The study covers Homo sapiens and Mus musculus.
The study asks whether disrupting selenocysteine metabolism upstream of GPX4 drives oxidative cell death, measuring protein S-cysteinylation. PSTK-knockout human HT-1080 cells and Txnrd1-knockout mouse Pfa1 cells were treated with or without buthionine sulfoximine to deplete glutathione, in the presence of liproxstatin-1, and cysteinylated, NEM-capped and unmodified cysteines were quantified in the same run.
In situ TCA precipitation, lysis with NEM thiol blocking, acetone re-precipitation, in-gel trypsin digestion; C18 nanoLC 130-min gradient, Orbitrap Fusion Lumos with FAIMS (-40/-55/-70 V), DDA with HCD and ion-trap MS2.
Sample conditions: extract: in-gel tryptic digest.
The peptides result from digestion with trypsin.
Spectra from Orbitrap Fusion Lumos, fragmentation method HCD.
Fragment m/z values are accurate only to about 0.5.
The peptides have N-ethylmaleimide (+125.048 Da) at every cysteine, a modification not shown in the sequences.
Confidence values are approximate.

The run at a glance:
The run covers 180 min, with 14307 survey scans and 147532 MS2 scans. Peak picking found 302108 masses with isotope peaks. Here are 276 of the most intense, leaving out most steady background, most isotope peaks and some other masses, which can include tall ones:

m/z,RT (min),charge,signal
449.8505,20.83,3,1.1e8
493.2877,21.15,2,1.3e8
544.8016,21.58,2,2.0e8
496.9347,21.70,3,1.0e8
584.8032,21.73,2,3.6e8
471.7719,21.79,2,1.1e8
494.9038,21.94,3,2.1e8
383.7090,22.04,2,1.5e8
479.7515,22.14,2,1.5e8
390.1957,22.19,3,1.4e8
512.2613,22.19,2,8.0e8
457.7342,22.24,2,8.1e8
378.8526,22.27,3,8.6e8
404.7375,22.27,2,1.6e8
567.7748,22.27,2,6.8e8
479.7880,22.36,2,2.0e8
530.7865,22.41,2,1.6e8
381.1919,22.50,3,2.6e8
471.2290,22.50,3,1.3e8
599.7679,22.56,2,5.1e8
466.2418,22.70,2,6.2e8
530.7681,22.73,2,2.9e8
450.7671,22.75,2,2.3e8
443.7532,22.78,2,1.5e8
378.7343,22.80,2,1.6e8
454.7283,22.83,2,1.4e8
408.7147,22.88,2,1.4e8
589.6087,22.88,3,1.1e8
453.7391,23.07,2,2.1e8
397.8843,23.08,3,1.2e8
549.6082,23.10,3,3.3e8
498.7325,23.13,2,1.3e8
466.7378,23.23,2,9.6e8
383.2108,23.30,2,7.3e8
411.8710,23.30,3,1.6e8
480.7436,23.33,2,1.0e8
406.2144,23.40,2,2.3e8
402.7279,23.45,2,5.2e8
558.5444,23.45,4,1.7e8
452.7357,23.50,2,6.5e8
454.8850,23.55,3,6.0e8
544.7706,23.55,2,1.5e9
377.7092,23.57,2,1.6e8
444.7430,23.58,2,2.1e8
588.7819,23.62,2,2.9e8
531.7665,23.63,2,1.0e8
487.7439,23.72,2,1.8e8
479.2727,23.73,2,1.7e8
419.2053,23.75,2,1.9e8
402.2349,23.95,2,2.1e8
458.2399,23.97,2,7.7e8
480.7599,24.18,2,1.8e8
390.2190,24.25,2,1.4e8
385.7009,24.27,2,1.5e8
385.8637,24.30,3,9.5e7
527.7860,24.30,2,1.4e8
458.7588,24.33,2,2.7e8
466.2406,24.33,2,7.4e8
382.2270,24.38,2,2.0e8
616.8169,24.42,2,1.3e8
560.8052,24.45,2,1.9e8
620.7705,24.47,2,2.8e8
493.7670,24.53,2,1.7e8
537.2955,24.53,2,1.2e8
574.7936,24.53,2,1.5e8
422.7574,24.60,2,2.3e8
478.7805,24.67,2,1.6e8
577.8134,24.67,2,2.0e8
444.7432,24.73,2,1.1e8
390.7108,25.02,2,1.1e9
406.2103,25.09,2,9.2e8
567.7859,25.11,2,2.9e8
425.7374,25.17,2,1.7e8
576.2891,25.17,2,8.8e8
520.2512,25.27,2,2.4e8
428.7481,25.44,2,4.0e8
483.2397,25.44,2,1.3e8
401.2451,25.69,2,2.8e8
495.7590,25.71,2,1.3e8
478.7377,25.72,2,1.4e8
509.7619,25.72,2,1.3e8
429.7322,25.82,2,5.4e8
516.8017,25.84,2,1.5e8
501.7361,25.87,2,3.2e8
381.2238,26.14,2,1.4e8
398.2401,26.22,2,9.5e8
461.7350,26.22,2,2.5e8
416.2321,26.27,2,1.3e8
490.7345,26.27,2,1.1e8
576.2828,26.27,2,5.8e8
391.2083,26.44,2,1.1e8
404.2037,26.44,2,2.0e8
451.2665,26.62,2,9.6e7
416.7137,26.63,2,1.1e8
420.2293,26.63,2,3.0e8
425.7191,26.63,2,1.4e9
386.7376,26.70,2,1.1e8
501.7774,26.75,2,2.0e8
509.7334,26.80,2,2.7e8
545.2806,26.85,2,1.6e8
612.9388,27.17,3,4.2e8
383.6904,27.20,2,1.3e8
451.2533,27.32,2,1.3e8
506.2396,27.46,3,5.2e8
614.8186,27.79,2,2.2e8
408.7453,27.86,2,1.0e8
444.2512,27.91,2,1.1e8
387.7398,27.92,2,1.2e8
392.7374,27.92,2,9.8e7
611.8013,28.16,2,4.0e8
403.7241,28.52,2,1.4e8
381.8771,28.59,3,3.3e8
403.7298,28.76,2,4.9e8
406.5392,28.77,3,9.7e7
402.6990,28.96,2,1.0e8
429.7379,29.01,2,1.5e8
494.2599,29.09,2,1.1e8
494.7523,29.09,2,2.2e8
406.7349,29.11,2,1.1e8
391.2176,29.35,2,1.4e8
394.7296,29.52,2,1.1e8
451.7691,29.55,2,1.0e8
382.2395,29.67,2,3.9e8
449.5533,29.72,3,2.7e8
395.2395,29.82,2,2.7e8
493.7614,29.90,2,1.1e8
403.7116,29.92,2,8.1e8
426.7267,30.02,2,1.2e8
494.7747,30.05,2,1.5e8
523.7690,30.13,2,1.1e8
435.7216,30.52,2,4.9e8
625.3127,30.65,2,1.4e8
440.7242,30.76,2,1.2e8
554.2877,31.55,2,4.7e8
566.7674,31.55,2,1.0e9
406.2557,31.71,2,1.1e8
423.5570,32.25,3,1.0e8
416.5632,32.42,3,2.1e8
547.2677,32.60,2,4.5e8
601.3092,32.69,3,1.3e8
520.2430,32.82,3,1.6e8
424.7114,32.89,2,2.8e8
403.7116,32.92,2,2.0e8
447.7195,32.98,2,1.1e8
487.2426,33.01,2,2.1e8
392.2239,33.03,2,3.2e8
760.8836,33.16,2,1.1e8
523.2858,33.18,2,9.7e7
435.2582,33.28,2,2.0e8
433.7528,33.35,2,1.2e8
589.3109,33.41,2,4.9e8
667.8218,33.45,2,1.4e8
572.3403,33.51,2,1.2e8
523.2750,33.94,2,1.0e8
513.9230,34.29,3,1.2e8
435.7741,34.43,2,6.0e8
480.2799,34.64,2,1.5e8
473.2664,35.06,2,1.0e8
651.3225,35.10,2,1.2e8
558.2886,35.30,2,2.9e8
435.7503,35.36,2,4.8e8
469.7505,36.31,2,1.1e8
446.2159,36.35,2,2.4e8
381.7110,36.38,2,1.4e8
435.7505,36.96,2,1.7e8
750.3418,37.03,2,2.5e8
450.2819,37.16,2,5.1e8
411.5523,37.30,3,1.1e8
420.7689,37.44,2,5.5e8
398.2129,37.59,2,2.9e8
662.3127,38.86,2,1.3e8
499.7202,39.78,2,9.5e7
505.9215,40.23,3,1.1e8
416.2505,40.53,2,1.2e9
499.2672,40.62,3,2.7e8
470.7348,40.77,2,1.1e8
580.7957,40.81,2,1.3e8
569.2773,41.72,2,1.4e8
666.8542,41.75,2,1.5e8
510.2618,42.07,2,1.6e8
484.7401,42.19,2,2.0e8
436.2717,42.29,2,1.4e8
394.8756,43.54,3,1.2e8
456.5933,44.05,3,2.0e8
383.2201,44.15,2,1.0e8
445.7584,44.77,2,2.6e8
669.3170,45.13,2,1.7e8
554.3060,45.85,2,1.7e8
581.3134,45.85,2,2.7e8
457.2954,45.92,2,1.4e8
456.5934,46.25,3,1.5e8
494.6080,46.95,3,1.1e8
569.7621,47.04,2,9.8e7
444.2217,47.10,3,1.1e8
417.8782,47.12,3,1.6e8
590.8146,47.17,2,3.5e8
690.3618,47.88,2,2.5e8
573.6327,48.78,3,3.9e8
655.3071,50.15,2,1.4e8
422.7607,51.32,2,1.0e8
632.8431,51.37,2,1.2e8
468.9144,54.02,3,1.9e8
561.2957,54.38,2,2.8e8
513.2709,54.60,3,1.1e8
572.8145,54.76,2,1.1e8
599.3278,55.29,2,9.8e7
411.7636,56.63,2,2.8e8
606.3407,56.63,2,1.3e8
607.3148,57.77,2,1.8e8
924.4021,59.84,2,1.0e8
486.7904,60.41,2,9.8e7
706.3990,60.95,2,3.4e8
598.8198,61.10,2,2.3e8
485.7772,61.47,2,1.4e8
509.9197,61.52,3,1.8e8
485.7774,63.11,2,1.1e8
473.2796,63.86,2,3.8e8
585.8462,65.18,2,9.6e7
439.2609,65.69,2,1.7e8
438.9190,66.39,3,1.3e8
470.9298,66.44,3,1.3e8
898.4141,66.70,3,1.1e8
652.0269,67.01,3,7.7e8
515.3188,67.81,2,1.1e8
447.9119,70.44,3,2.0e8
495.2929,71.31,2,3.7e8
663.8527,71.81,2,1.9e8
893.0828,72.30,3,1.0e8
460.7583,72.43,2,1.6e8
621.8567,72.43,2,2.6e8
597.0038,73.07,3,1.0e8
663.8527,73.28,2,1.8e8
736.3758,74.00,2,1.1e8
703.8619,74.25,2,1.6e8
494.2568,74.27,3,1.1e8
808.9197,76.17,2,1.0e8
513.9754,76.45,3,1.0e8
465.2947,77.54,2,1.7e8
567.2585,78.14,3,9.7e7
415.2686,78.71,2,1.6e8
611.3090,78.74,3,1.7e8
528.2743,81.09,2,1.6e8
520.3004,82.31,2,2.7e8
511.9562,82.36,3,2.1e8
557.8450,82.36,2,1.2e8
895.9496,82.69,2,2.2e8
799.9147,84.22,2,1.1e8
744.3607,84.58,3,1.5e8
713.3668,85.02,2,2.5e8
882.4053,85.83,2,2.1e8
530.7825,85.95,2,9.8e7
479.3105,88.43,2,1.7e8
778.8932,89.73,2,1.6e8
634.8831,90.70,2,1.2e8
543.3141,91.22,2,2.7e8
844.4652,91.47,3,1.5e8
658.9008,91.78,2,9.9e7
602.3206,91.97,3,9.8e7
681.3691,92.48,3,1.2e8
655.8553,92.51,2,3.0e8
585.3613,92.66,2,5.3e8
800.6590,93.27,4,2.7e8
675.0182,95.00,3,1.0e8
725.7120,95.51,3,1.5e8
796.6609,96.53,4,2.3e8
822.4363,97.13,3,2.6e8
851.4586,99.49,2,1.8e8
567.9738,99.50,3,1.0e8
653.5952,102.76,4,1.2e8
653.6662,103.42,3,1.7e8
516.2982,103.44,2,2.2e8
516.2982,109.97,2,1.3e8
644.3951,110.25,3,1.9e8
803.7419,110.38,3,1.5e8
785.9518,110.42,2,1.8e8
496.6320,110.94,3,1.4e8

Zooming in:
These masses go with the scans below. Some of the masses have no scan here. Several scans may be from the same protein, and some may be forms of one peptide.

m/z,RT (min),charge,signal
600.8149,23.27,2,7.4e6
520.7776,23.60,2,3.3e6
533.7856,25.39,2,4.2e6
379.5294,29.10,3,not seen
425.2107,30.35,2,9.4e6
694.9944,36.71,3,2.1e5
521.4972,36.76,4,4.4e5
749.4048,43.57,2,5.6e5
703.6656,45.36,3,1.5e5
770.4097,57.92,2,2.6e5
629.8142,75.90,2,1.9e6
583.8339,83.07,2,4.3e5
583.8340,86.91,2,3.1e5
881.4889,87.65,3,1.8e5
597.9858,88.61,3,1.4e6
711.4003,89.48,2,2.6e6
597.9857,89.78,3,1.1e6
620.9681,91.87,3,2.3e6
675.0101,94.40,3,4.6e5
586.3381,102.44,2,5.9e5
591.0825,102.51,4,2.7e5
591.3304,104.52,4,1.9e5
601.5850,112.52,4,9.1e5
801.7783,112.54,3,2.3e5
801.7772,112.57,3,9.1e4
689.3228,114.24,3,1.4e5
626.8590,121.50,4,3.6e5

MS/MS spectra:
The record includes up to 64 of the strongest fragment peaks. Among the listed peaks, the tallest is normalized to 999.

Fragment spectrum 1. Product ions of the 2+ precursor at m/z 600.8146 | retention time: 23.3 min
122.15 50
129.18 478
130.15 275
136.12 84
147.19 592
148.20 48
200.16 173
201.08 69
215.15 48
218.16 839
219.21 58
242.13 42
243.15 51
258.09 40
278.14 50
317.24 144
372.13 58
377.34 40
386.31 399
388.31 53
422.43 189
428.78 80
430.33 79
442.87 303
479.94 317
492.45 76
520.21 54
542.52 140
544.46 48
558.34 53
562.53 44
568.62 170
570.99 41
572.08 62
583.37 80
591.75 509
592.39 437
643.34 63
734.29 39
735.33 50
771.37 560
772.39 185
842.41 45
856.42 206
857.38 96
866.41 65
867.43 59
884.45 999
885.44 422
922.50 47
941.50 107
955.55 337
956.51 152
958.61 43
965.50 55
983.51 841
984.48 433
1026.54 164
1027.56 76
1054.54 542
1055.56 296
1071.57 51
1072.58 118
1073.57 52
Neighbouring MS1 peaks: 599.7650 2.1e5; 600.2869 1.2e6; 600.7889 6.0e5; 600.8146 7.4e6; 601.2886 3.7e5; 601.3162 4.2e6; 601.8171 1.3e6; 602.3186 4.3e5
Peak annotations:
mz,ion
147.19,y1 +K
218.16,y2 +A
317.24,y3 +V
430.33,y4 +L
558.34,y5 +Q
422.43,y7^2 +RE
958.61,y8 +D
479.94,y8^2
544.46,y9^2 +E
243.15,b2 +(ac)-AE
643.34,b5 +DRE
771.37,b6 +Q
386.31,b6^2
884.45,b7 +L
442.87,b7^2
983.51,b8 +V
1054.54,b9 +A
129.18,y1-H2O
200.16,y2-H2O
941.50,y8-NH3
866.41,b7-H2O
965.50,b8-H2O
215.15,a2
856.42,a7
1026.54,a9
591.75,parent-H2O^2
772.39,b6+i
885.44,b7+i
984.48,b8+i
1055.56,b9+i
Top candidate: (ac)-AEDREQLVAK (confidence 0.80)
Source protein: Dehydrogenase/reductase SDR family member 2, mitochondrial (DHRS2, Q13268, Homo sapiens), if the peptide is right

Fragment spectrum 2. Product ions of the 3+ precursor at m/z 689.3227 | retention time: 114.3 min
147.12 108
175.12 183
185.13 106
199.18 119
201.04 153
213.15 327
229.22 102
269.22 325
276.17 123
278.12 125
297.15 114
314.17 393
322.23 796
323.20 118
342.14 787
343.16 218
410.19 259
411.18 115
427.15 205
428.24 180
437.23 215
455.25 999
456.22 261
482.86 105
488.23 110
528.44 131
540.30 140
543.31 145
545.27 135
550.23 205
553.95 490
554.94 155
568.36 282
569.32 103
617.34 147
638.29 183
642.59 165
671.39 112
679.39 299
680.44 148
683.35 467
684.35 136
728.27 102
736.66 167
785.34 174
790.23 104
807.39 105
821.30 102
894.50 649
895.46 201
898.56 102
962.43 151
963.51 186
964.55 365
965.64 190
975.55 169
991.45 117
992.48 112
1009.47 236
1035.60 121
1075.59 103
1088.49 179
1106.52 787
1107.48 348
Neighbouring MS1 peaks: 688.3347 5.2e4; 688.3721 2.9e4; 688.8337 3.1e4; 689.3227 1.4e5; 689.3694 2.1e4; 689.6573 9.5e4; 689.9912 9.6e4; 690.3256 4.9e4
Peak annotations:
mz,ion
175.12,y1 +R
322.23,y2 +F
437.23,y3 +D
550.23,y4 +L
679.39,y5 +E
807.39,y6 +Q
894.50,y7 +S
1009.47,y8 +D
1106.52,y9 +P
553.95,y9^2
342.14,b2 +CL
455.25,b3 +L
568.36,b4 +I
201.04,a1
314.17,a2
427.15,a3
540.30,a4
456.22,b3+i
569.32,b4+i
680.44,y5+i
895.46,y7+i
1107.48,y9+i
Top candidate: CLLIDYNPDSQELDFR (confidence 0.99)
Source protein: Suppressor of SWI4 1 homolog (PPAN, Q9NQ55, Homo sapiens)

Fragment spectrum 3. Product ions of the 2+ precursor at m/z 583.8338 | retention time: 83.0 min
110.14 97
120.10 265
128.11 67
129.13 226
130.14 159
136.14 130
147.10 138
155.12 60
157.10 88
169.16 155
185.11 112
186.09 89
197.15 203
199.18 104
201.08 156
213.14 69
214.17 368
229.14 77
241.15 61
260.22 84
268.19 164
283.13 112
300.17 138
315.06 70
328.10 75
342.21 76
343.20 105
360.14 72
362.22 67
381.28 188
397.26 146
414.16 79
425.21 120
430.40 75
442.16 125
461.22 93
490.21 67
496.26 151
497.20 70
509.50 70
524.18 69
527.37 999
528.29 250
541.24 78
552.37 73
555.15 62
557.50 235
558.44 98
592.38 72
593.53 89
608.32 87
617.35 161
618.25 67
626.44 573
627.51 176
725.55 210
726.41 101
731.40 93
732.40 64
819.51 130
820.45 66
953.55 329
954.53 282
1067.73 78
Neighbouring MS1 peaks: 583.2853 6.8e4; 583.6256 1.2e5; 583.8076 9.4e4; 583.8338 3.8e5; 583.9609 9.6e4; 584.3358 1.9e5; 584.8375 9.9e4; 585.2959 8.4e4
Peak annotations:
mz,ion
147.10,y1 +K
260.22,y2 +I
430.40,y4 +GI
527.37,y5 +P
626.44,y6 +V
725.55,y7 +V
953.55,y8 +C
1067.73,y9 +N
214.17,b2 +VN
442.16,b3 +C
541.24,b4 +V
129.13,y1-H2O
197.15,b2-NH3
425.21,b3-NH3
524.18,b4-NH3
414.16,a3
528.29,y5+i
627.51,y6+i
726.41,y7+i
Top candidate: VNCVVPGIIK (confidence 0.99)
Source protein: Dehydrogenase/reductase SDR family member 2, mitochondrial (DHRS2, Q13268, Homo sapiens)

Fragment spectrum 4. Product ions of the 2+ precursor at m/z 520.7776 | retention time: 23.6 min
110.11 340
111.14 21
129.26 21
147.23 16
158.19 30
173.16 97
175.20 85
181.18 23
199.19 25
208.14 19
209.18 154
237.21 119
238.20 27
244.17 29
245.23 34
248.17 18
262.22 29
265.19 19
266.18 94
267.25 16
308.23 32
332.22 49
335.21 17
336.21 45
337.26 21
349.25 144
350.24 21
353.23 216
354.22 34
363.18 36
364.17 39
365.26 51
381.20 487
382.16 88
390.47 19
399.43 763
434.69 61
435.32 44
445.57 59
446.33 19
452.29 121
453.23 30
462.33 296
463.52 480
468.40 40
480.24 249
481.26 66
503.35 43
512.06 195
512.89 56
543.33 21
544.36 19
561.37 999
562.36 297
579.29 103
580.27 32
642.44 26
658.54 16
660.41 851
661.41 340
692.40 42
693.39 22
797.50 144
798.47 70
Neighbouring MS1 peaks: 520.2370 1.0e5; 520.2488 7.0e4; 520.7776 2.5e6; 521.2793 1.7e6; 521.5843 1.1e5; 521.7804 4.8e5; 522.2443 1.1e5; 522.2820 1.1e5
Peak annotations:
mz,ion
175.20,y1 +R
262.22,y2 +S
349.25,y3 +S
462.33,y4 +I
561.37,y5 +V
660.41,y6 +V
797.50,y7 +H
399.43,y7^2
463.52,y9^2 +GA
173.16,b2 +DG
381.20,b4 +AH
480.24,b5 +V
579.29,b6 +V
692.40,b7 +I
158.19,y1-NH3
245.23,y2-NH3
332.22,y3-NH3
543.33,y5-H2O
642.44,y6-H2O
363.18,b4-H2O
353.23,a4
452.29,a5
512.06,parent-H2O^2
110.11,Imm-H
350.24,y3+i
382.16,b4+i
481.26,b5+i
562.36,y5+i
580.27,b6+i
661.41,y6+i
693.39,b7+i
798.47,y7+i
Top candidate: DGAHVVISSR (confidence 0.99)
Source protein: Dehydrogenase/reductase SDR family member 2, mitochondrial (DHRS2, Q13268, Homo sapiens)

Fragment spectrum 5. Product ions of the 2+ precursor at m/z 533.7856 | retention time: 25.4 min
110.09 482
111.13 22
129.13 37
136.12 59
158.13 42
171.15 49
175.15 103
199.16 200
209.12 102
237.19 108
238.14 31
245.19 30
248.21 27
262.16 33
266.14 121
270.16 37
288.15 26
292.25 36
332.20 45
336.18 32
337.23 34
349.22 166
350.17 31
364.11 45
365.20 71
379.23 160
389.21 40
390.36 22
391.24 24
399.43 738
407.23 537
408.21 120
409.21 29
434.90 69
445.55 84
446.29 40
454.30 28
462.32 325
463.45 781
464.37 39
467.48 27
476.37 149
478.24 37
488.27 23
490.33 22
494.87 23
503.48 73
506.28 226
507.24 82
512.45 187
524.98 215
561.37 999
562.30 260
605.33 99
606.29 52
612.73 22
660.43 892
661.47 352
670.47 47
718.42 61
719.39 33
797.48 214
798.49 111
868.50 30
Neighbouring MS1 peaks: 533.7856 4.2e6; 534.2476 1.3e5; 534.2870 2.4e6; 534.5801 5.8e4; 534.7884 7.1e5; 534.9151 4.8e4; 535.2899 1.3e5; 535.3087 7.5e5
Relative to scan 4, this peptide measures about 26.02 Da heavier. Shared peaks include that scan's y2, y3, y4, y5, y6, y7, y7^2 and y9^2. Shifted by that mass: scan 4's b2 to 199.16, b4 to 407.23, b5 to 506.28, b6 to 605.33, b7 to 718.42.
Peak annotations:
mz,ion
175.15,y1 +R
262.16,y2 +S
349.22,y3 +S
462.32,y4 +I
561.37,y5 +V
660.43,y6 +V
797.48,y7 +H
399.43,y7^2
868.50,y8 +A
434.90,y8^2
463.45,y9^2 +G
199.16,b2 +(+26)-DG
270.16,b3 +A
407.23,b4 +H
506.28,b5 +V
605.33,b6 +V
718.42,b7 +I
158.13,y1-NH3
245.19,y2-NH3
332.20,y3-NH3
389.21,b4-H2O
488.27,b5-H2O
171.15,a2
379.23,a4
478.24,a5
524.98,parent-H2O^2
110.09,Imm-H
350.17,y3+i
408.21,b4+i
507.24,b5+i
562.30,y5+i
606.29,b6+i
661.47,y6+i
719.39,b7+i
798.49,y7+i
Top candidate: (+26)-DGAHVVISSR (confidence 0.80)
Source protein: Dehydrogenase/reductase SDR family member 2, mitochondrial (DHRS2, Q13268, Homo sapiens), if the peptide is right

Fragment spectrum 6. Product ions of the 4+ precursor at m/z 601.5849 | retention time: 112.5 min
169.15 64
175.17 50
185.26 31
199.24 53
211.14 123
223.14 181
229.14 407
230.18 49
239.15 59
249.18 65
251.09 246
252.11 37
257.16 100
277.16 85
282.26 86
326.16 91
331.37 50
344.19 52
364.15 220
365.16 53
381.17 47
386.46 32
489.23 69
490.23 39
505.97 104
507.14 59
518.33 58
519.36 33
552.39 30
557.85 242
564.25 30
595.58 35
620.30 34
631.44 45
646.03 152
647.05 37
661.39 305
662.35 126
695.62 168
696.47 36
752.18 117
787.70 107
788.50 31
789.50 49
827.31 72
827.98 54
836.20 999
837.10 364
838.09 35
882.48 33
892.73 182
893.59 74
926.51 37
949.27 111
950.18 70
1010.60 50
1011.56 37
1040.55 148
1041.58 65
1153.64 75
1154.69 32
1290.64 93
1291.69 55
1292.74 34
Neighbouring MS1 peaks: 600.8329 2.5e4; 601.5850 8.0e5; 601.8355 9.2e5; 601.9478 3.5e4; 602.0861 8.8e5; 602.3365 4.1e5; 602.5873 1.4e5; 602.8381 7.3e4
Peak annotations:
mz,ion
175.17,y1 +R
564.25,y4 +FLE
661.39,y5 +P
331.37,y5^2
789.50,y6 +Q
926.51,y7 +H
1040.55,y8 +N
1153.64,y9 +I
1290.64,y10 +H
646.03,y10^2
695.62,y11^2 +V
752.18,y12^2 +I
787.70,y13^2 +A
836.20,y14^2 +P
892.73,y15^2 +L
949.27,y16^2 +L
257.16,b2 +(ac)-TL
344.19,b3 +S
620.30,b5 +YL
239.15,b2-H2O
326.16,b3-H2O
489.23,b4-H2O
229.14,a2
662.35,y5+i
1154.69,y9+i
1291.69,y10+i
Top candidate: (ac)-TLSYLLPAIVHINHQPFLER (confidence 0.85)
Source protein: Probable ATP-dependent RNA helicase DDX5 (DDX5, P17844, Homo sapiens)

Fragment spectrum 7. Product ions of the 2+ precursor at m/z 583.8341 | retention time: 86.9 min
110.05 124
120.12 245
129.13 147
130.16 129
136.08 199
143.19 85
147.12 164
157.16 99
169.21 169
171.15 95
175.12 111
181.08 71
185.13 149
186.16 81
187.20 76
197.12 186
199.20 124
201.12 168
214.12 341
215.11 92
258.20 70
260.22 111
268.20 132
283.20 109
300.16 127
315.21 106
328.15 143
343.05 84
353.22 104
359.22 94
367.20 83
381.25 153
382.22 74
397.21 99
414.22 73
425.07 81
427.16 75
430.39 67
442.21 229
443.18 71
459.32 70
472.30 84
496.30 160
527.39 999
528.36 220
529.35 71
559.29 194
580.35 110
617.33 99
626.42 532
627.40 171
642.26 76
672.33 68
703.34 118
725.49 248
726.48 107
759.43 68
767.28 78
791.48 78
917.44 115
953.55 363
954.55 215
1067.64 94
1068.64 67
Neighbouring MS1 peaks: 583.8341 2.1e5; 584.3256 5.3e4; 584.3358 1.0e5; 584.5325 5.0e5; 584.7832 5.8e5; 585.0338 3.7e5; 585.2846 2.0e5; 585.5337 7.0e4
The same precursor as scan 3, but 4 min later. The peaks in common include that scan's y1, y2, y4, y5, y6, y7, y8 and y9.
Peak annotations:
mz,ion
147.12,y1 +K
260.22,y2 +I
430.39,y4 +GI
527.39,y5 +P
626.42,y6 +V
725.49,y7 +V
953.55,y8 +C
1067.64,y9 +N
214.12,b2 +VN
442.21,b3 +C
129.13,y1-H2O
197.12,b2-NH3
425.07,b3-NH3
414.22,a3
443.18,b3+i
528.36,y5+i
627.40,y6+i
726.48,y7+i
954.55,y8+i
1068.64,y9+i
Top candidate: VNCVVPGIIK (confidence 0.99)
Source protein: Dehydrogenase/reductase SDR family member 2, mitochondrial (DHRS2, Q13268, Homo sapiens)

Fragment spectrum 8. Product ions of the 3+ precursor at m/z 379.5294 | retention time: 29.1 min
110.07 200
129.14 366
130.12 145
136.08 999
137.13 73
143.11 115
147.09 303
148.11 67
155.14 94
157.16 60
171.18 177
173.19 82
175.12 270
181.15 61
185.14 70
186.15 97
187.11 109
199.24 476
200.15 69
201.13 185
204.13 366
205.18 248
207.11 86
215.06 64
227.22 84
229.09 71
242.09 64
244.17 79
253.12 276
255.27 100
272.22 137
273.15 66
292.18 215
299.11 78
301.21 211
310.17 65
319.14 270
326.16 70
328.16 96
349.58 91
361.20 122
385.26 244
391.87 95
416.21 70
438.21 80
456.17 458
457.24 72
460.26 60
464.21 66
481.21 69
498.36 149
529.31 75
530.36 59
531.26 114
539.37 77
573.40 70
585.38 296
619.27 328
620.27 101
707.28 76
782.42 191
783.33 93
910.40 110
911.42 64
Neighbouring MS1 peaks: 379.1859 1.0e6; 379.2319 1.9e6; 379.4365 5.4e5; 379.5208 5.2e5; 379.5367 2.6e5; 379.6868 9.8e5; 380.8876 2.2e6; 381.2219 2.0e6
Peak annotations:
mz,ion
147.09,y1 +K
204.13,y2 +G
319.14,y3 +D
456.17,y4 +H
619.27,y5 +Y
310.17,y5^2
207.11,y5^3
782.42,y6 +Y
391.87,y6^2
910.40,y8 +GA
227.22,b2 +LL
129.14,y1-H2O
186.15,y2-H2O
187.11,y2-NH3
438.21,y4-H2O
199.24,a2
301.21,y5-H2O^2 or y3-H2O
110.07,Imm-H
136.08,Imm-Y
457.24,y4+i
620.27,y5+i
783.33,y6+i
911.42,y8+i
Top candidate: LLGAYYHDGK (confidence 0.99)
Source protein: Serine/threonine-protein kinase 10 (STK10, O94804, Homo sapiens)

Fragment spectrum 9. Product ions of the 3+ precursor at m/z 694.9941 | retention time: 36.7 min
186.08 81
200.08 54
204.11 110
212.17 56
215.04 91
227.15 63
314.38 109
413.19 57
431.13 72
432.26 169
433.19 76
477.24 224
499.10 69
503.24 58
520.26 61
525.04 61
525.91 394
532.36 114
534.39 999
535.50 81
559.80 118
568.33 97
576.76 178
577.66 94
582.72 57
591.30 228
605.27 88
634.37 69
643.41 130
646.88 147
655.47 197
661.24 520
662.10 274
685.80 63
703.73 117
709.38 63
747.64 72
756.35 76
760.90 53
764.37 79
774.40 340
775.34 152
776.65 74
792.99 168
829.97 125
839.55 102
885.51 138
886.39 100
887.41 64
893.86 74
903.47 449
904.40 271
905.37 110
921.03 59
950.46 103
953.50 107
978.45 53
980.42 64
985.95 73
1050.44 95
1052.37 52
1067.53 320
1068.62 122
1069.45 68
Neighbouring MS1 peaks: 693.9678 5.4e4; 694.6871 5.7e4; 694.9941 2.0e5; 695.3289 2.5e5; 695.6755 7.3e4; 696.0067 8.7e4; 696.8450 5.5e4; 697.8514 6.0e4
Peak annotations:
mz,ion
204.11,y2 +GK
432.26,y3 +C
503.24,y4 +A
661.24,y6 +GT
774.40,y7 +L
903.47,y8 +E
776.65,y14^2
532.36,b5
839.55,b8 +YSG
953.50,b9 +N
477.24,b9^2
1067.53,b10 +N
534.39,b10^2
655.47,b12^2 +IE
186.08,y2-H2O
756.35,y7-H2O
885.51,y8-H2O
764.37,b7-H2O
1050.44,b10-NH3
662.10,y6+i
775.34,y7+i
904.40,y8+i
1068.62,b10+i
Top candidate: TGVHHYSGNNIELGTACGK (confidence 0.99)
Source protein: Large ribosomal subunit protein eL30 (RPL30, P62888, Homo sapiens)

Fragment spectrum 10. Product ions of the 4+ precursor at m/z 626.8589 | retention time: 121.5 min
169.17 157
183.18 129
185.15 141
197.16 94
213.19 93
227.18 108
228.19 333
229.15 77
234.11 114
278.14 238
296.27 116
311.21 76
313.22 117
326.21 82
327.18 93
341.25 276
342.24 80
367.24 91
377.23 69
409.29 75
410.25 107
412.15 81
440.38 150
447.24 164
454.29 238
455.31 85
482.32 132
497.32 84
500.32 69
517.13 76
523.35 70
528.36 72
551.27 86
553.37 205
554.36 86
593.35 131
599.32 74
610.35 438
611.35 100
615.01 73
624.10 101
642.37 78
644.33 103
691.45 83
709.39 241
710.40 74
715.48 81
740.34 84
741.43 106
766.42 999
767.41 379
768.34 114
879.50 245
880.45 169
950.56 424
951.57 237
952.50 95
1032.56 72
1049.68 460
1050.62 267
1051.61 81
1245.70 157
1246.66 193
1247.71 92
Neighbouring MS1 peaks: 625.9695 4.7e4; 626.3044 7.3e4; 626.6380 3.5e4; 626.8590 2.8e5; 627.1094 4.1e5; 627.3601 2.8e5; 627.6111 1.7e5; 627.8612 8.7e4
Peak annotations:
mz,ion
234.11,y2 +SK
447.24,y4 +NV
610.35,y5 +Y
709.39,y6 +V
766.42,y7 +G
879.50,y8 +L
440.38,y8^2
950.56,y9 +A
1049.68,y10 +V
1245.70,y12 +PV
228.19,b3 +GAV
341.25,b4 +I
454.29,b5 +L
553.37,b6 +V
691.45,y6-H2O
1032.56,y10-NH3
313.22,a4
455.31,b5+i
554.36,b6+i
611.35,y5+i
710.40,y6+i
767.41,y7+i
880.45,y8+i
951.57,y9+i
1050.62,y10+i
Top candidate: GAVILVSSIAAYNPVVALGVYNVSK (confidence 0.99)
Source protein: Dehydrogenase/reductase SDR family member 2, mitochondrial (DHRS2, Q13268, Homo sapiens)

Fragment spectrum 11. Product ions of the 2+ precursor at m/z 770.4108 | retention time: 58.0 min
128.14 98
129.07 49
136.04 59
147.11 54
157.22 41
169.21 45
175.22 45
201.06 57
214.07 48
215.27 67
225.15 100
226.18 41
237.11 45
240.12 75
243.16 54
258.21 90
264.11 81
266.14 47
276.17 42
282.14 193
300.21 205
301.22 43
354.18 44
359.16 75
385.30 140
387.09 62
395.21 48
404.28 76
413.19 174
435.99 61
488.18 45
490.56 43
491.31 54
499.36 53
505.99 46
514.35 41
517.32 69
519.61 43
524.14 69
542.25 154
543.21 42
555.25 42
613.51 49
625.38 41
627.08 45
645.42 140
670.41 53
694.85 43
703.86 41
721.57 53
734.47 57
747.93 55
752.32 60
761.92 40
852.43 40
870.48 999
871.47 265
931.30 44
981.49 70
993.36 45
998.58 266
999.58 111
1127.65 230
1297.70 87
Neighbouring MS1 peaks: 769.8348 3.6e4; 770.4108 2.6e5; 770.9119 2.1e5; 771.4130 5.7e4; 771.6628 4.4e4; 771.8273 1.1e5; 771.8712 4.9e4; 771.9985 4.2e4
Peak annotations:
mz,ion
175.22,y1 +R
276.17,y2 +T
404.28,y3 +Q
517.32,y4 +L
645.42,y6 +GA
870.48,y8 +PQ
998.58,y9 +Q
1127.65,y10 +E
1297.70,y12 +GL
243.16,b2 +(ac)-LS
300.21,b3 +G
413.19,b4 +L
542.25,b5 +E
670.41,b6 +Q
157.22,y1-H2O
258.21,y2-H2O
499.36,y4-H2O
852.43,y8-H2O
981.49,y9-NH3
225.15,b2-H2O
282.14,b3-H2O
395.21,b4-H2O
128.14,a1
215.27,a2
385.30,a4
514.35,a5
543.21,b5+i
871.47,y8+i
999.58,y9+i
Top candidate: (ac)-LSGLEQPQGALQTR (confidence 0.80)
Source protein: WD repeat-containing protein 74 (WDR74, Q6RFH5, Homo sapiens), if the peptide is right

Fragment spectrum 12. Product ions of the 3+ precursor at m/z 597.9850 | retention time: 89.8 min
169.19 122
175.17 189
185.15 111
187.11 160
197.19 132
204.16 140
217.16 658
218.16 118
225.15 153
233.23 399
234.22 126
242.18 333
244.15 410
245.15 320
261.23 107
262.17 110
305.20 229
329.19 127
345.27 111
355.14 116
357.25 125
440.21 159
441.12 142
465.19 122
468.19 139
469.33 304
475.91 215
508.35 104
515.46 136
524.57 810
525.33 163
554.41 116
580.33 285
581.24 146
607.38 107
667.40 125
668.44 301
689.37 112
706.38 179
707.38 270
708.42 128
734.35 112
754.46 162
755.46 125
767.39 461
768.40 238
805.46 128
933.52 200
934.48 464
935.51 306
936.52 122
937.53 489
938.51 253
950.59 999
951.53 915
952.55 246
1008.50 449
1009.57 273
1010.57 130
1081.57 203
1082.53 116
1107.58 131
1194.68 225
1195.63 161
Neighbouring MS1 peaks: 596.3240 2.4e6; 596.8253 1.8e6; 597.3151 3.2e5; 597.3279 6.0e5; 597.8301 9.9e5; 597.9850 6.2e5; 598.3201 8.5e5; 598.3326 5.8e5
Peak annotations:
mz,ion
204.16,y2 +GK
440.21,y4 +HV
668.44,y5 +C
767.39,y6 +V
937.53,y8 +GI
469.33,y8^2
1008.50,y9 +A
1107.58,y10 +V
1194.68,y11 +S
242.18,b2 +LQ
187.11,y2-NH3
225.15,b2-NH3
468.19,b5-NH3
580.33,b6-H2O
667.40,b7-H2O
581.24,b6-H2O+i
768.40,y6+i
938.51,y8+i
1009.57,y9+i
1195.63,y11+i
Top candidate: LQGEGLSVAGIVCHVGK (confidence 0.99)
Source protein: Dehydrogenase/reductase SDR family member 2, mitochondrial (DHRS2, Q13268, Homo sapiens)

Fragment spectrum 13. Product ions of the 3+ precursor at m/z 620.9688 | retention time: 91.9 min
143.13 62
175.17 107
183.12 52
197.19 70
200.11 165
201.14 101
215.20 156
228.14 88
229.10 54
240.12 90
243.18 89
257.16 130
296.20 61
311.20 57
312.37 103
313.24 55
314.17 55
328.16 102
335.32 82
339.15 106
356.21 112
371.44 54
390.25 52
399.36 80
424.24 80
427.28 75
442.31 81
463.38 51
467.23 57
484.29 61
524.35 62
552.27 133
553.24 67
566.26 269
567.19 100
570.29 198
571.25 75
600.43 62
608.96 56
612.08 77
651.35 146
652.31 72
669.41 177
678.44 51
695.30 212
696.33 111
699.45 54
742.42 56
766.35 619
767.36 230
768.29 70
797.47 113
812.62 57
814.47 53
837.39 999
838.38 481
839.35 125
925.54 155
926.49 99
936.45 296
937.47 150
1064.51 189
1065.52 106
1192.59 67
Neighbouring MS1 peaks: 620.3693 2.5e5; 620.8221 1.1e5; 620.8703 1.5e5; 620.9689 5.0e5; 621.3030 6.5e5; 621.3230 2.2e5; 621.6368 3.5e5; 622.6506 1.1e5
Peak annotations:
mz,ion
175.17,y1 +R
566.26,y3 +YC
695.30,y4 +E
766.35,y5 +A
837.39,y6 +A
936.45,y7 +V
1064.51,y8 +Q
1192.59,y9 +Q
243.18,b2 +EL
442.31,b4 +AQ
570.29,b5 +Q
669.41,b6 +V
335.32,b6^2
797.47,b7 +Q
399.36,b7^2
925.54,b8 +Q
463.38,b8^2
296.20,b3-H2O
424.24,b4-H2O
552.27,b5-H2O
651.35,b6-H2O
390.25,b7-H2O^2
215.20,a2
567.19,y3+i
571.25,b5+i
696.33,y4+i
767.36,y5+i
838.38,y6+i
926.49,b8+i
937.47,y7+i
1065.52,y8+i
Top candidate: ELAQQVQQVAAEYCR (confidence 0.99)
Source protein: Probable ATP-dependent RNA helicase DDX5 (DDX5, P17844, Homo sapiens)

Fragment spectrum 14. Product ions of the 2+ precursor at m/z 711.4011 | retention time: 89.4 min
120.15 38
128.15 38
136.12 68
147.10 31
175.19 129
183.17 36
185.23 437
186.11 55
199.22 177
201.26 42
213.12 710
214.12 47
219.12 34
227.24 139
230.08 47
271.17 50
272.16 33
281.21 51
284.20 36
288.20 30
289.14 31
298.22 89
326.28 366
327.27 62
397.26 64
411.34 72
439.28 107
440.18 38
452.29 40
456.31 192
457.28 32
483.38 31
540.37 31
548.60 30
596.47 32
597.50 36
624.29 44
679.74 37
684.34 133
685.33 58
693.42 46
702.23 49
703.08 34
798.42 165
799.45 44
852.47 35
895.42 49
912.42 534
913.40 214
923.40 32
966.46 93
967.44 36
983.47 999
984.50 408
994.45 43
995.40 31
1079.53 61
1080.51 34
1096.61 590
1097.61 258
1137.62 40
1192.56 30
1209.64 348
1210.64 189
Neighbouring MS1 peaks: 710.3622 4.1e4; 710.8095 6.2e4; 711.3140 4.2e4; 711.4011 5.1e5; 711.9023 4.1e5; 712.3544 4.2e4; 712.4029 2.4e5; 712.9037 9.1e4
Peak annotations:
mz,ion
175.19,y1 +R
288.20,y2 +L
456.31,y4 +PA
684.34,y5 +C
798.42,y6 +N
912.42,y7 +N
983.47,y8 +A
1096.61,y9 +L
1209.64,y10 +I
213.12,b2 +LV
326.28,b3 +I
966.46,b8
271.17,y2-NH3
895.42,y7-NH3
1079.53,y9-NH3
1192.56,y10-NH3
185.23,a2
298.22,a3
411.34,a4
439.28,b4 or y4-NH3
457.28,y4+i
685.33,y5+i
799.45,y6+i
913.40,y7+i
967.44,b8+i
984.50,y8+i
1080.51,y9-NH3+i
1097.61,y9+i
1210.64,y10+i
Top candidate: LVILANNCPALR (confidence 0.99)
Source protein: Large ribosomal subunit protein eL30 (RPL30, P62888, Homo sapiens)

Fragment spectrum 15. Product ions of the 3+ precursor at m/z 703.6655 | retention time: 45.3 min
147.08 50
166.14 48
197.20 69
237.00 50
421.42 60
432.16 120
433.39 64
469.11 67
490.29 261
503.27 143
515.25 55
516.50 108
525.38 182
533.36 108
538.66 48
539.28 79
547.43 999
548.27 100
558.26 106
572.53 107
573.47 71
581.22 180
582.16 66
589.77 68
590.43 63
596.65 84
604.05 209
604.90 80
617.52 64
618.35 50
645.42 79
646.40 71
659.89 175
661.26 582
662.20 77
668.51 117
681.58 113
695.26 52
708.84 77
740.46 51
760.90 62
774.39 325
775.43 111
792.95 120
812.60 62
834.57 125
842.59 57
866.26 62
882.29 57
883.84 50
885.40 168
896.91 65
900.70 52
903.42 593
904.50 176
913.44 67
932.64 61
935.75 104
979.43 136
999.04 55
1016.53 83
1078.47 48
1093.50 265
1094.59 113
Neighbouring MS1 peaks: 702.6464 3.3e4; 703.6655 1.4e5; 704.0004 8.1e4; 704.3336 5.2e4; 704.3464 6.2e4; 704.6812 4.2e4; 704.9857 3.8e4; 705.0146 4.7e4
Relative to scan 9, this peptide measures about 26.01 Da heavier. Recurring here: scan 9's y3, y4, y6, y7 and y8. Moved by the same mass, divided by the ion's charge: that scan's b5 to 558.26, b9 to 979.43, b9^2 to 490.29, b10 to 1093.50, b10^2 to 547.43.
Peak annotations:
mz,ion
147.08,y1 +K
432.16,y3 +CG
503.27,y4 +A
661.26,y6 +GT
774.39,y7 +L
903.42,y8 +E
1016.53,y9 +I
913.44,y16^2
558.26,b5
979.43,b9
490.29,b9^2
1093.50,b10 +N
547.43,b10^2
604.05,b11^2 +I
668.51,b12^2 +E
885.40,y8-H2O
662.20,y6+i
775.43,y7+i
904.50,y8+i
1094.59,b10+i
Top candidate: (+26)-TGVHHYSGNNIELGTACGK (confidence 0.75)
Source protein: Large ribosomal subunit protein eL30 (RPL30, P62888, Homo sapiens), if the peptide is right

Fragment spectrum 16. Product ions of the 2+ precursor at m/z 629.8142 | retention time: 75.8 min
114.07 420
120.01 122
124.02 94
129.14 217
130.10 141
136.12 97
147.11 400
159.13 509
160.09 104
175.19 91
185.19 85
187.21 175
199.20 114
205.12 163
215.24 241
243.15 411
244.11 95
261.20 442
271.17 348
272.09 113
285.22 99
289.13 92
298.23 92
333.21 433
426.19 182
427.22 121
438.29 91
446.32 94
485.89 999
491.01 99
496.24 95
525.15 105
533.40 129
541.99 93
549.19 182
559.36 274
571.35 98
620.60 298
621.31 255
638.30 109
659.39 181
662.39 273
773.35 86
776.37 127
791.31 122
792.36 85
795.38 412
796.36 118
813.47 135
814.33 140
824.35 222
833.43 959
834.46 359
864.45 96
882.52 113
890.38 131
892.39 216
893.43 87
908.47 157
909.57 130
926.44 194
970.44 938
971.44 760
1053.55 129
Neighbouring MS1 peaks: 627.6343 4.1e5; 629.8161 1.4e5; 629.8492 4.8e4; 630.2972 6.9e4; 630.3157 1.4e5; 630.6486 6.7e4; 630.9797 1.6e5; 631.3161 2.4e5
Peak annotations:
mz,ion
147.11,y1 +K
333.21,y2 +W
446.32,y3 +L
533.40,y4 +S
662.39,y5 +E
776.37,y6 +N
833.43,y7 +G
970.44,y8 +H
485.89,y8^2
559.36,y9^2 +F
289.13,b2 +(ac)-VF
426.19,b3 +H
813.47,b7
926.44,b8 +L
129.14,y1-H2O
271.17,b2-H2O
795.38,b7-H2O
908.47,b8-H2O
114.07,a1
261.20,a2
120.01,Imm-F
159.13,Imm-W
834.46,y7+i
Top candidate: (ac)-VFHGNESLWK (confidence 0.75)
Source protein: Dehydrogenase/reductase SDR family member 2, mitochondrial (DHRS2, Q13268, Homo sapiens), if the peptide is right

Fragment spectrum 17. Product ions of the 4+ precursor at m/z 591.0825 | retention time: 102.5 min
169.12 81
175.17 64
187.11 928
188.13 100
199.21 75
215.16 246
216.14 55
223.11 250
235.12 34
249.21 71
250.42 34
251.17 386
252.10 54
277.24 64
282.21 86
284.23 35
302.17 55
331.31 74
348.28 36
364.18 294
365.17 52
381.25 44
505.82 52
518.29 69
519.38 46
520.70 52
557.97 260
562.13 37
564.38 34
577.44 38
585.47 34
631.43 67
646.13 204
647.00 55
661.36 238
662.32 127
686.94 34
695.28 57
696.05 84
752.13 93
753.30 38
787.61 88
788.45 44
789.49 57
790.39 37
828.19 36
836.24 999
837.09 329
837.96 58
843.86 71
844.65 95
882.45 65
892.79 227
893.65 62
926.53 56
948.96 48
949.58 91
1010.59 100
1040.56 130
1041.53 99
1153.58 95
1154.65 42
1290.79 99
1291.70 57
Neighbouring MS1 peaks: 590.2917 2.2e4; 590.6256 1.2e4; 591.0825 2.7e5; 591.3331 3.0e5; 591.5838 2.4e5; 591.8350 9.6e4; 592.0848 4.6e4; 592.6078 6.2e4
Against scan 6, this peptide measures about 42.01 Da lighter. Shared peaks include that scan's y9, y10, y10^2, y12^2, y13^2, y14^2, y15^2 and y16^2. Shifted by that mass: scan 6's b2 to 215.16, b3 to 302.17.
Peak annotations:
mz,ion
175.17,y1 +R
564.38,y4 +FLE
661.36,y5 +P
331.31,y5^2
789.49,y6 +Q
926.53,y7 +H
1040.56,y8 +N
1153.58,y9 +I
577.44,y9^2
1290.79,y10 +H
646.13,y10^2
752.13,y12^2 +IV
787.61,y13^2 +A
836.24,y14^2 +P
557.97,y14^3
892.79,y15^2 +L
948.96,y16^2 +L
215.16,b2 +TL
302.17,b3 +S
284.23,b3-H2O
187.11,a2
662.32,y5+i
790.39,y6+i
1041.53,y8+i
1154.65,y9+i
1291.70,y10+i
Top candidate: TLSYLLPAIVHINHQPFLER (confidence 0.99)
Source protein: Probable ATP-dependent RNA helicase DDX5 (DDX5, P17844, Homo sapiens)

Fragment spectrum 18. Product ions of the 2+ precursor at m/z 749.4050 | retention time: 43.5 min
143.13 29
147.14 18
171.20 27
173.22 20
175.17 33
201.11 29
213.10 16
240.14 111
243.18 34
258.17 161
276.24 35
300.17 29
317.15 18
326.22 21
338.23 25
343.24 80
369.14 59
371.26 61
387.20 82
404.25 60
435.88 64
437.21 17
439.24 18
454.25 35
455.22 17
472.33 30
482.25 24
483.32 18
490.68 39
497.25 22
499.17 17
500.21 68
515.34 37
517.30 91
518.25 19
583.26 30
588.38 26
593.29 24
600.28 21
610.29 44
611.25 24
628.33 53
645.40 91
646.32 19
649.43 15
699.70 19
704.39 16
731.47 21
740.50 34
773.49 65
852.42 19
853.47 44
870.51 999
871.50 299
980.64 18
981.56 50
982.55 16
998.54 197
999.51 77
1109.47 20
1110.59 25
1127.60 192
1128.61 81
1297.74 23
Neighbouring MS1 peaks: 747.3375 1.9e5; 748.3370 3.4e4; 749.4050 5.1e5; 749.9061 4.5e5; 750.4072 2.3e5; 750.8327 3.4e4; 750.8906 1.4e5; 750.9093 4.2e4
Peak annotations:
mz,ion
175.17,y1 +R
276.24,y2 +T
404.25,y3 +Q
517.30,y4 +L
588.38,y5 +A
645.40,y6 +G
773.49,y7 +Q
870.51,y8 +P
435.88,y8^2
998.54,y9 +Q
1127.60,y10 +E
1297.74,y12 +GL
201.11,b2 +LS
258.17,b3 +G
371.26,b4 +L
1110.59,y10-NH3
240.14,b3-H2O
482.25,b5-H2O
610.29,b6-H2O
173.22,a2
343.24,a4
472.33,a5
600.28,a6
387.20,y3-NH3 or y7^2
740.50,parent-H2O^2
518.25,y4+i
646.32,y6+i
871.50,y8+i
999.51,y9+i
1128.61,y10+i
Top candidate: LSGLEQPQGALQTR (confidence 0.99)
Source protein: WD repeat-containing protein 74 (WDR74, Q6RFH5, Homo sapiens)

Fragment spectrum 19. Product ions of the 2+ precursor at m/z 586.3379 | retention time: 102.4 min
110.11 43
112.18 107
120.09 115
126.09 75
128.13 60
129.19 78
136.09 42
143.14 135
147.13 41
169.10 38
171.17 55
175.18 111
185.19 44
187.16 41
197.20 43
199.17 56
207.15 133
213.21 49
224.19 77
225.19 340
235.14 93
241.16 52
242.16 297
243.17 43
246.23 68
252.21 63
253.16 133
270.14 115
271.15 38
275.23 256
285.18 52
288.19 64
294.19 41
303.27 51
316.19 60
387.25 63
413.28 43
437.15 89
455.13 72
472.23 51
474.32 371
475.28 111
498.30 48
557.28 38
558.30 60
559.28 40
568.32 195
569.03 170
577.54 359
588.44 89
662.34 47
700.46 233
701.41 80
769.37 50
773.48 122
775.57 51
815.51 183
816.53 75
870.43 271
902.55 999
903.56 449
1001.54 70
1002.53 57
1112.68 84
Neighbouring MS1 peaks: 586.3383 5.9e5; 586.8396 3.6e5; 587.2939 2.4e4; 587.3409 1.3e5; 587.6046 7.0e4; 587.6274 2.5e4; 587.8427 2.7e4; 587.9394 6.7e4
Peak annotations:
mz,ion
175.18,y1 +R
288.19,y2 +L
387.25,y3 +V
474.32,y4 +S
294.19,y5^2 +I
700.46,y6 +L
815.51,y7 +D
902.55,y8 +S
1001.54,y9 +V
171.17,b1 +(ac)-Q
270.14,b2 +V
472.23,b4 +SD
252.21,b2-H2O
253.16,b2-NH3
455.13,b4-NH3
568.32,b5-NH3
143.14,a1
242.16,a2
557.28,a5
577.54,parent-H2O^2
475.28,y4+i
701.41,y6+i
816.53,y7+i
903.56,y8+i
1002.53,y9+i
Top candidate: (ac)-QVSDLISVLR (confidence 0.75)
Source protein: Probable ATP-dependent RNA helicase DDX5 (DDX5, P17844, Homo sapiens), if the peptide is right

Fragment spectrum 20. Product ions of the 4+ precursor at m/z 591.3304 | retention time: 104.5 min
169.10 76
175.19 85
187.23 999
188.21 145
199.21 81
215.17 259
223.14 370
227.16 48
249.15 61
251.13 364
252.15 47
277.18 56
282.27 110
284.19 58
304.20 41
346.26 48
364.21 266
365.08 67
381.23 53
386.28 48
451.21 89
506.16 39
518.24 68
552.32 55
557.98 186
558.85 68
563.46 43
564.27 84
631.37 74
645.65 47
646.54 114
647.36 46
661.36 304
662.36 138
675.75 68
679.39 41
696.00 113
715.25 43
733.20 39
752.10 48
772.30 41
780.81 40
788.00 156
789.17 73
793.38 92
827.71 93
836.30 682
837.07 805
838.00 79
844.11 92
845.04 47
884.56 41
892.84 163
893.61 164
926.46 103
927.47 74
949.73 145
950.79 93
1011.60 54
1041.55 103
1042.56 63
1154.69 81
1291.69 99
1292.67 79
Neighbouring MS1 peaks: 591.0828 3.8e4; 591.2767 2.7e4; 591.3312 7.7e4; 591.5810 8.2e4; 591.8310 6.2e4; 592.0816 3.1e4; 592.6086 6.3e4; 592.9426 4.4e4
Against scan 17, this peptide measures about 0.99 Da heavier. The peaks in common include scan 17's y1, y4, y5, y7, y10^2, y14^2, y14^3 and y15^2.
Peak annotations:
mz,ion
175.19,y1 +R
304.20,y2 +E
564.27,y4 +FL
661.36,y5 +P
926.46,y7 +HQ
1041.55,y8 +N(deam)
1154.69,y9 +I
1291.69,y10 +H
646.54,y10^2
696.00,y11^2 +V
836.30,y14^2 +PAI
557.98,y14^3
892.84,y15^2 +L
949.73,y16^2 +L
215.17,b2 +TL
284.19,b3-H2O
187.23,a2
662.36,y5+i
927.47,y7+i
1042.56,y8+i
1292.67,y10+i
Top candidate: TLSYLLPAIVHIN(deam)HQPFLER (confidence 0.90) / TLSYLLPAIVHINHQ(deam)PFLER (confidence 0.05)
The site of the modification is ambiguous.
Source protein: Probable ATP-dependent RNA helicase DDX5 (DDX5, P17844, Homo sapiens)

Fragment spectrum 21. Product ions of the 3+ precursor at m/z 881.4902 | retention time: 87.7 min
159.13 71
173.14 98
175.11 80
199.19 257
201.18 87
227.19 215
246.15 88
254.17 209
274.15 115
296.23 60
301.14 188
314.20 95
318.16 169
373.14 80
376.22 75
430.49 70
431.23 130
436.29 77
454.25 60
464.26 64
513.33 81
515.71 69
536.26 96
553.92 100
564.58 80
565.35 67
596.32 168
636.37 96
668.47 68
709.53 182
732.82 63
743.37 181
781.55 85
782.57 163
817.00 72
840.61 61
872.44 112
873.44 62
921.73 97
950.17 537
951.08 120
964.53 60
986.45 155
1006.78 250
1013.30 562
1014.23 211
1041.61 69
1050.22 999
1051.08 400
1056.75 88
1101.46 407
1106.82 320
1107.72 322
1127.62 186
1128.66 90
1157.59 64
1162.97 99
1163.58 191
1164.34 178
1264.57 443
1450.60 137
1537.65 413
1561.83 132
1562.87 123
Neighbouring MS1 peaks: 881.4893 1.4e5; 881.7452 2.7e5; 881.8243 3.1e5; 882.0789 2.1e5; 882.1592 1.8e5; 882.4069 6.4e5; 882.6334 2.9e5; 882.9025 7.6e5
Peak annotations:
mz,ion
513.33,y4
709.53,y6 +PV
1561.83,y15
781.55,y15^2
964.53,y19^2
1013.30,y20^2 +P
1106.82,y22^2 +TS
1157.59,y23^2 +T
201.18,b2 +SL
173.14,a2
301.14,a3
1056.75,y21^2 or b22-H2O^2
1562.87,y15+i
Top candidate: SLQTTSPPVVAPGNEN(deam)GLAVPVPLRK (confidence 0.25) / SLQTTSPPVVAPGN(deam)ENGLAVPVPLRK (confidence 0.15)
The site of the modification is ambiguous.
Source protein: Serine/threonine-protein kinase 10 (STK10, O94804, Homo sapiens), if the peptide is right

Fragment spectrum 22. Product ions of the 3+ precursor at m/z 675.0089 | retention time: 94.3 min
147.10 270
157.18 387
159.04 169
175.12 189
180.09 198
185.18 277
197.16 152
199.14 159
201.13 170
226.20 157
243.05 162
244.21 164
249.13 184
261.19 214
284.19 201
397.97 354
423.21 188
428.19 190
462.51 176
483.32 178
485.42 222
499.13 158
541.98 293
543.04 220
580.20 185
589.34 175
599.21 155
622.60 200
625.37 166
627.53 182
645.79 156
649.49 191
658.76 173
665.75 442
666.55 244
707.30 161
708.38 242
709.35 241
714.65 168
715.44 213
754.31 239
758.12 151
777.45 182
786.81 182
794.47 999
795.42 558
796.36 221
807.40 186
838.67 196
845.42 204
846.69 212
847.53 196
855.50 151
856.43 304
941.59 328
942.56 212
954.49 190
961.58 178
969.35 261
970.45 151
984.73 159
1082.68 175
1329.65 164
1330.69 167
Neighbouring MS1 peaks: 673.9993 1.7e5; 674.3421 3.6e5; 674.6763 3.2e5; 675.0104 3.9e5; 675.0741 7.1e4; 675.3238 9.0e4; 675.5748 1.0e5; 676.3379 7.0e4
Peak annotations:
mz,ion
147.10,y1 +K
284.19,y2 +H
249.13,y4^2 +NV
794.47,y7 +PSI
397.97,y7^2
941.59,y8 +F
846.69,y14^2
261.19,b2 +LM(ox)
580.20,b5 +ATM(ox)
855.50,b7 +FQ
969.35,b8 +N
485.42,b8^2
541.98,b9^2 +L
707.30,b12^2 +FPS
777.45,y7-NH3
243.05,b2-H2O
795.42,y7+i
942.56,y8+i
970.45,b8+i
Top candidate: LM(ox)ATM(ox)FQNLFPSINVHK (confidence 0.99)
Source protein: Suppressor of SWI4 1 homolog (PPAN, Q9NQ55, Homo sapiens)

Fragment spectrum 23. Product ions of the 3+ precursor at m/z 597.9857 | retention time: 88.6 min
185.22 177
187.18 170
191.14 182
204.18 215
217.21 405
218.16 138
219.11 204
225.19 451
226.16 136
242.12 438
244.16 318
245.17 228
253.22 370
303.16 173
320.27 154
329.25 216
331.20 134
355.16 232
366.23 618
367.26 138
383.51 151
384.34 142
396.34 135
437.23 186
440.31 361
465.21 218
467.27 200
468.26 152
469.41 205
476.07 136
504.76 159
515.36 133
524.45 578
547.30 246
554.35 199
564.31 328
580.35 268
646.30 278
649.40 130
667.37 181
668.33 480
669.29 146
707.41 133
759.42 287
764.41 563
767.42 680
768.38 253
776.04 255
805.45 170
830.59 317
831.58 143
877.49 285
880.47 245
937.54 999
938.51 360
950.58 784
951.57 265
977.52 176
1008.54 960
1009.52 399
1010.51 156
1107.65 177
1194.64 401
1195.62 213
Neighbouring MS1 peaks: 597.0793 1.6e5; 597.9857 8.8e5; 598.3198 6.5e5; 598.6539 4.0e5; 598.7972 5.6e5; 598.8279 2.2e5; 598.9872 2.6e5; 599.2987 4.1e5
Same precursor as scan 12. The peaks in common include that scan's y4, y5, y6, y8, y8^2, y9, y10 and y11.
Peak annotations:
mz,ion
204.18,y2 +GK
303.16,y3 +V
440.31,y4 +H
668.33,y5 +C
767.42,y6 +V
880.47,y7 +I
937.54,y8 +G
469.41,y8^2
1008.54,y9 +A
1107.65,y10 +V
1194.64,y11 +S
776.04,y15^2
242.12,b2 +LQ
467.27,b5-H2O
580.35,b6-H2O
667.37,b7-H2O
669.29,y5+i
768.38,y6+i
938.51,y8+i
1009.52,y9+i
1195.62,y11+i
Top candidate: LQGEGLSVAGIVCHVGK (confidence 0.99)
Source protein: Dehydrogenase/reductase SDR family member 2, mitochondrial (DHRS2, Q13268, Homo sapiens)

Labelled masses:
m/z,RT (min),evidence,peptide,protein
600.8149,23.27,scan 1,(ac)-AEDREQLVAK (uncertain),"DHRS2, if the peptide is right"
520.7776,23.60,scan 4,DGAHVVISSR,DHRS2
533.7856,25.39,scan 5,(+26)-DGAHVVISSR (uncertain),"DHRS2, if the peptide is right"
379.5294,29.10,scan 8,LLGAYYHDGK,STK10
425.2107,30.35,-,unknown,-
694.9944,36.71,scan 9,TGVHHYSGNNIELGTACGK,RPL30
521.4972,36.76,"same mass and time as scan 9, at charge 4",TGVHHYSGNNIELGTACGK,RPL30
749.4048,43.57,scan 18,LSGLEQPQGALQTR,WDR74
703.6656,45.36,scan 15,(+26)-TGVHHYSGNNIELGTACGK (uncertain),"RPL30, if the peptide is right"
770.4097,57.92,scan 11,(ac)-LSGLEQPQGALQTR (uncertain),"WDR74, if the peptide is right"
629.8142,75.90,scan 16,(ac)-VFHGNESLWK (uncertain),"DHRS2, if the peptide is right"
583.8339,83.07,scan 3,VNCVVPGIIK,DHRS2
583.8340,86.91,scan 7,VNCVVPGIIK,DHRS2
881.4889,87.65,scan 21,SLQTTSPPVVAPGNEN(deam)GLAVPVPLRK (only a guess),"STK10, if the peptide is right"
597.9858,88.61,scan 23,LQGEGLSVAGIVCHVGK,DHRS2
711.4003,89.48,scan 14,LVILANNCPALR,RPL30
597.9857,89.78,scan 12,LQGEGLSVAGIVCHVGK,DHRS2
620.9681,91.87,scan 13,ELAQQVQQVAAEYCR,DDX5
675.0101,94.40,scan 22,LM(ox)ATM(ox)FQNLFPSINVHK,PPAN
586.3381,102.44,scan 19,(ac)-QVSDLISVLR (uncertain),"DDX5, if the peptide is right"
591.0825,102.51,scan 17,TLSYLLPAIVHINHQPFLER,DDX5
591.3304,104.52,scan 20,TLSYLLPAIVHIN(deam)HQPFLER (site uncertain),DDX5
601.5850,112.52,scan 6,(ac)-TLSYLLPAIVHINHQPFLER,DDX5
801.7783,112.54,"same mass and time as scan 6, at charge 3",(ac)-TLSYLLPAIVHINHQPFLER,DDX5
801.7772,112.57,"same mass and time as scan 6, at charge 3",(ac)-TLSYLLPAIVHINHQPFLER,DDX5
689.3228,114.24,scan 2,CLLIDYNPDSQELDFR,PPAN
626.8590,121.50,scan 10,GAVILVSSIAAYNPVVALGVYNVSK,DHRS2

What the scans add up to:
- Scans 2 and 22: 2 peptides of Suppressor of SWI4 1 homolog (PPAN, Q9NQ55, Homo sapiens). These scans cover residues 155-171 and 180-195 of its 473 residues.
- Scans 3, 4, 7, 10, 12 and 23: 4 peptides of Dehydrogenase/reductase SDR family member 2, mitochondrial (DHRS2, Q13268, Homo sapiens). These scans cover residues 59-68, 80-96, 165-189 and 210-219 of its 280 residues. Scans 1, 5 and 16 may belong here too.
- Scans 6, 13, 17 and 20: 2 peptides of Probable ATP-dependent RNA helicase DDX5 (DDX5, P17844, Homo sapiens). These scans cover residues 145-164 and 178-192 of its 614 residues. Scan 19 may belong here too.
- Scans 9 and 14: 2 peptides of Large ribosomal subunit protein eL30 (RPL30, P62888, Homo sapiens). These scans cover residues 45-56 and 69-87 of its 115 residues. Scan 15 may belong here too.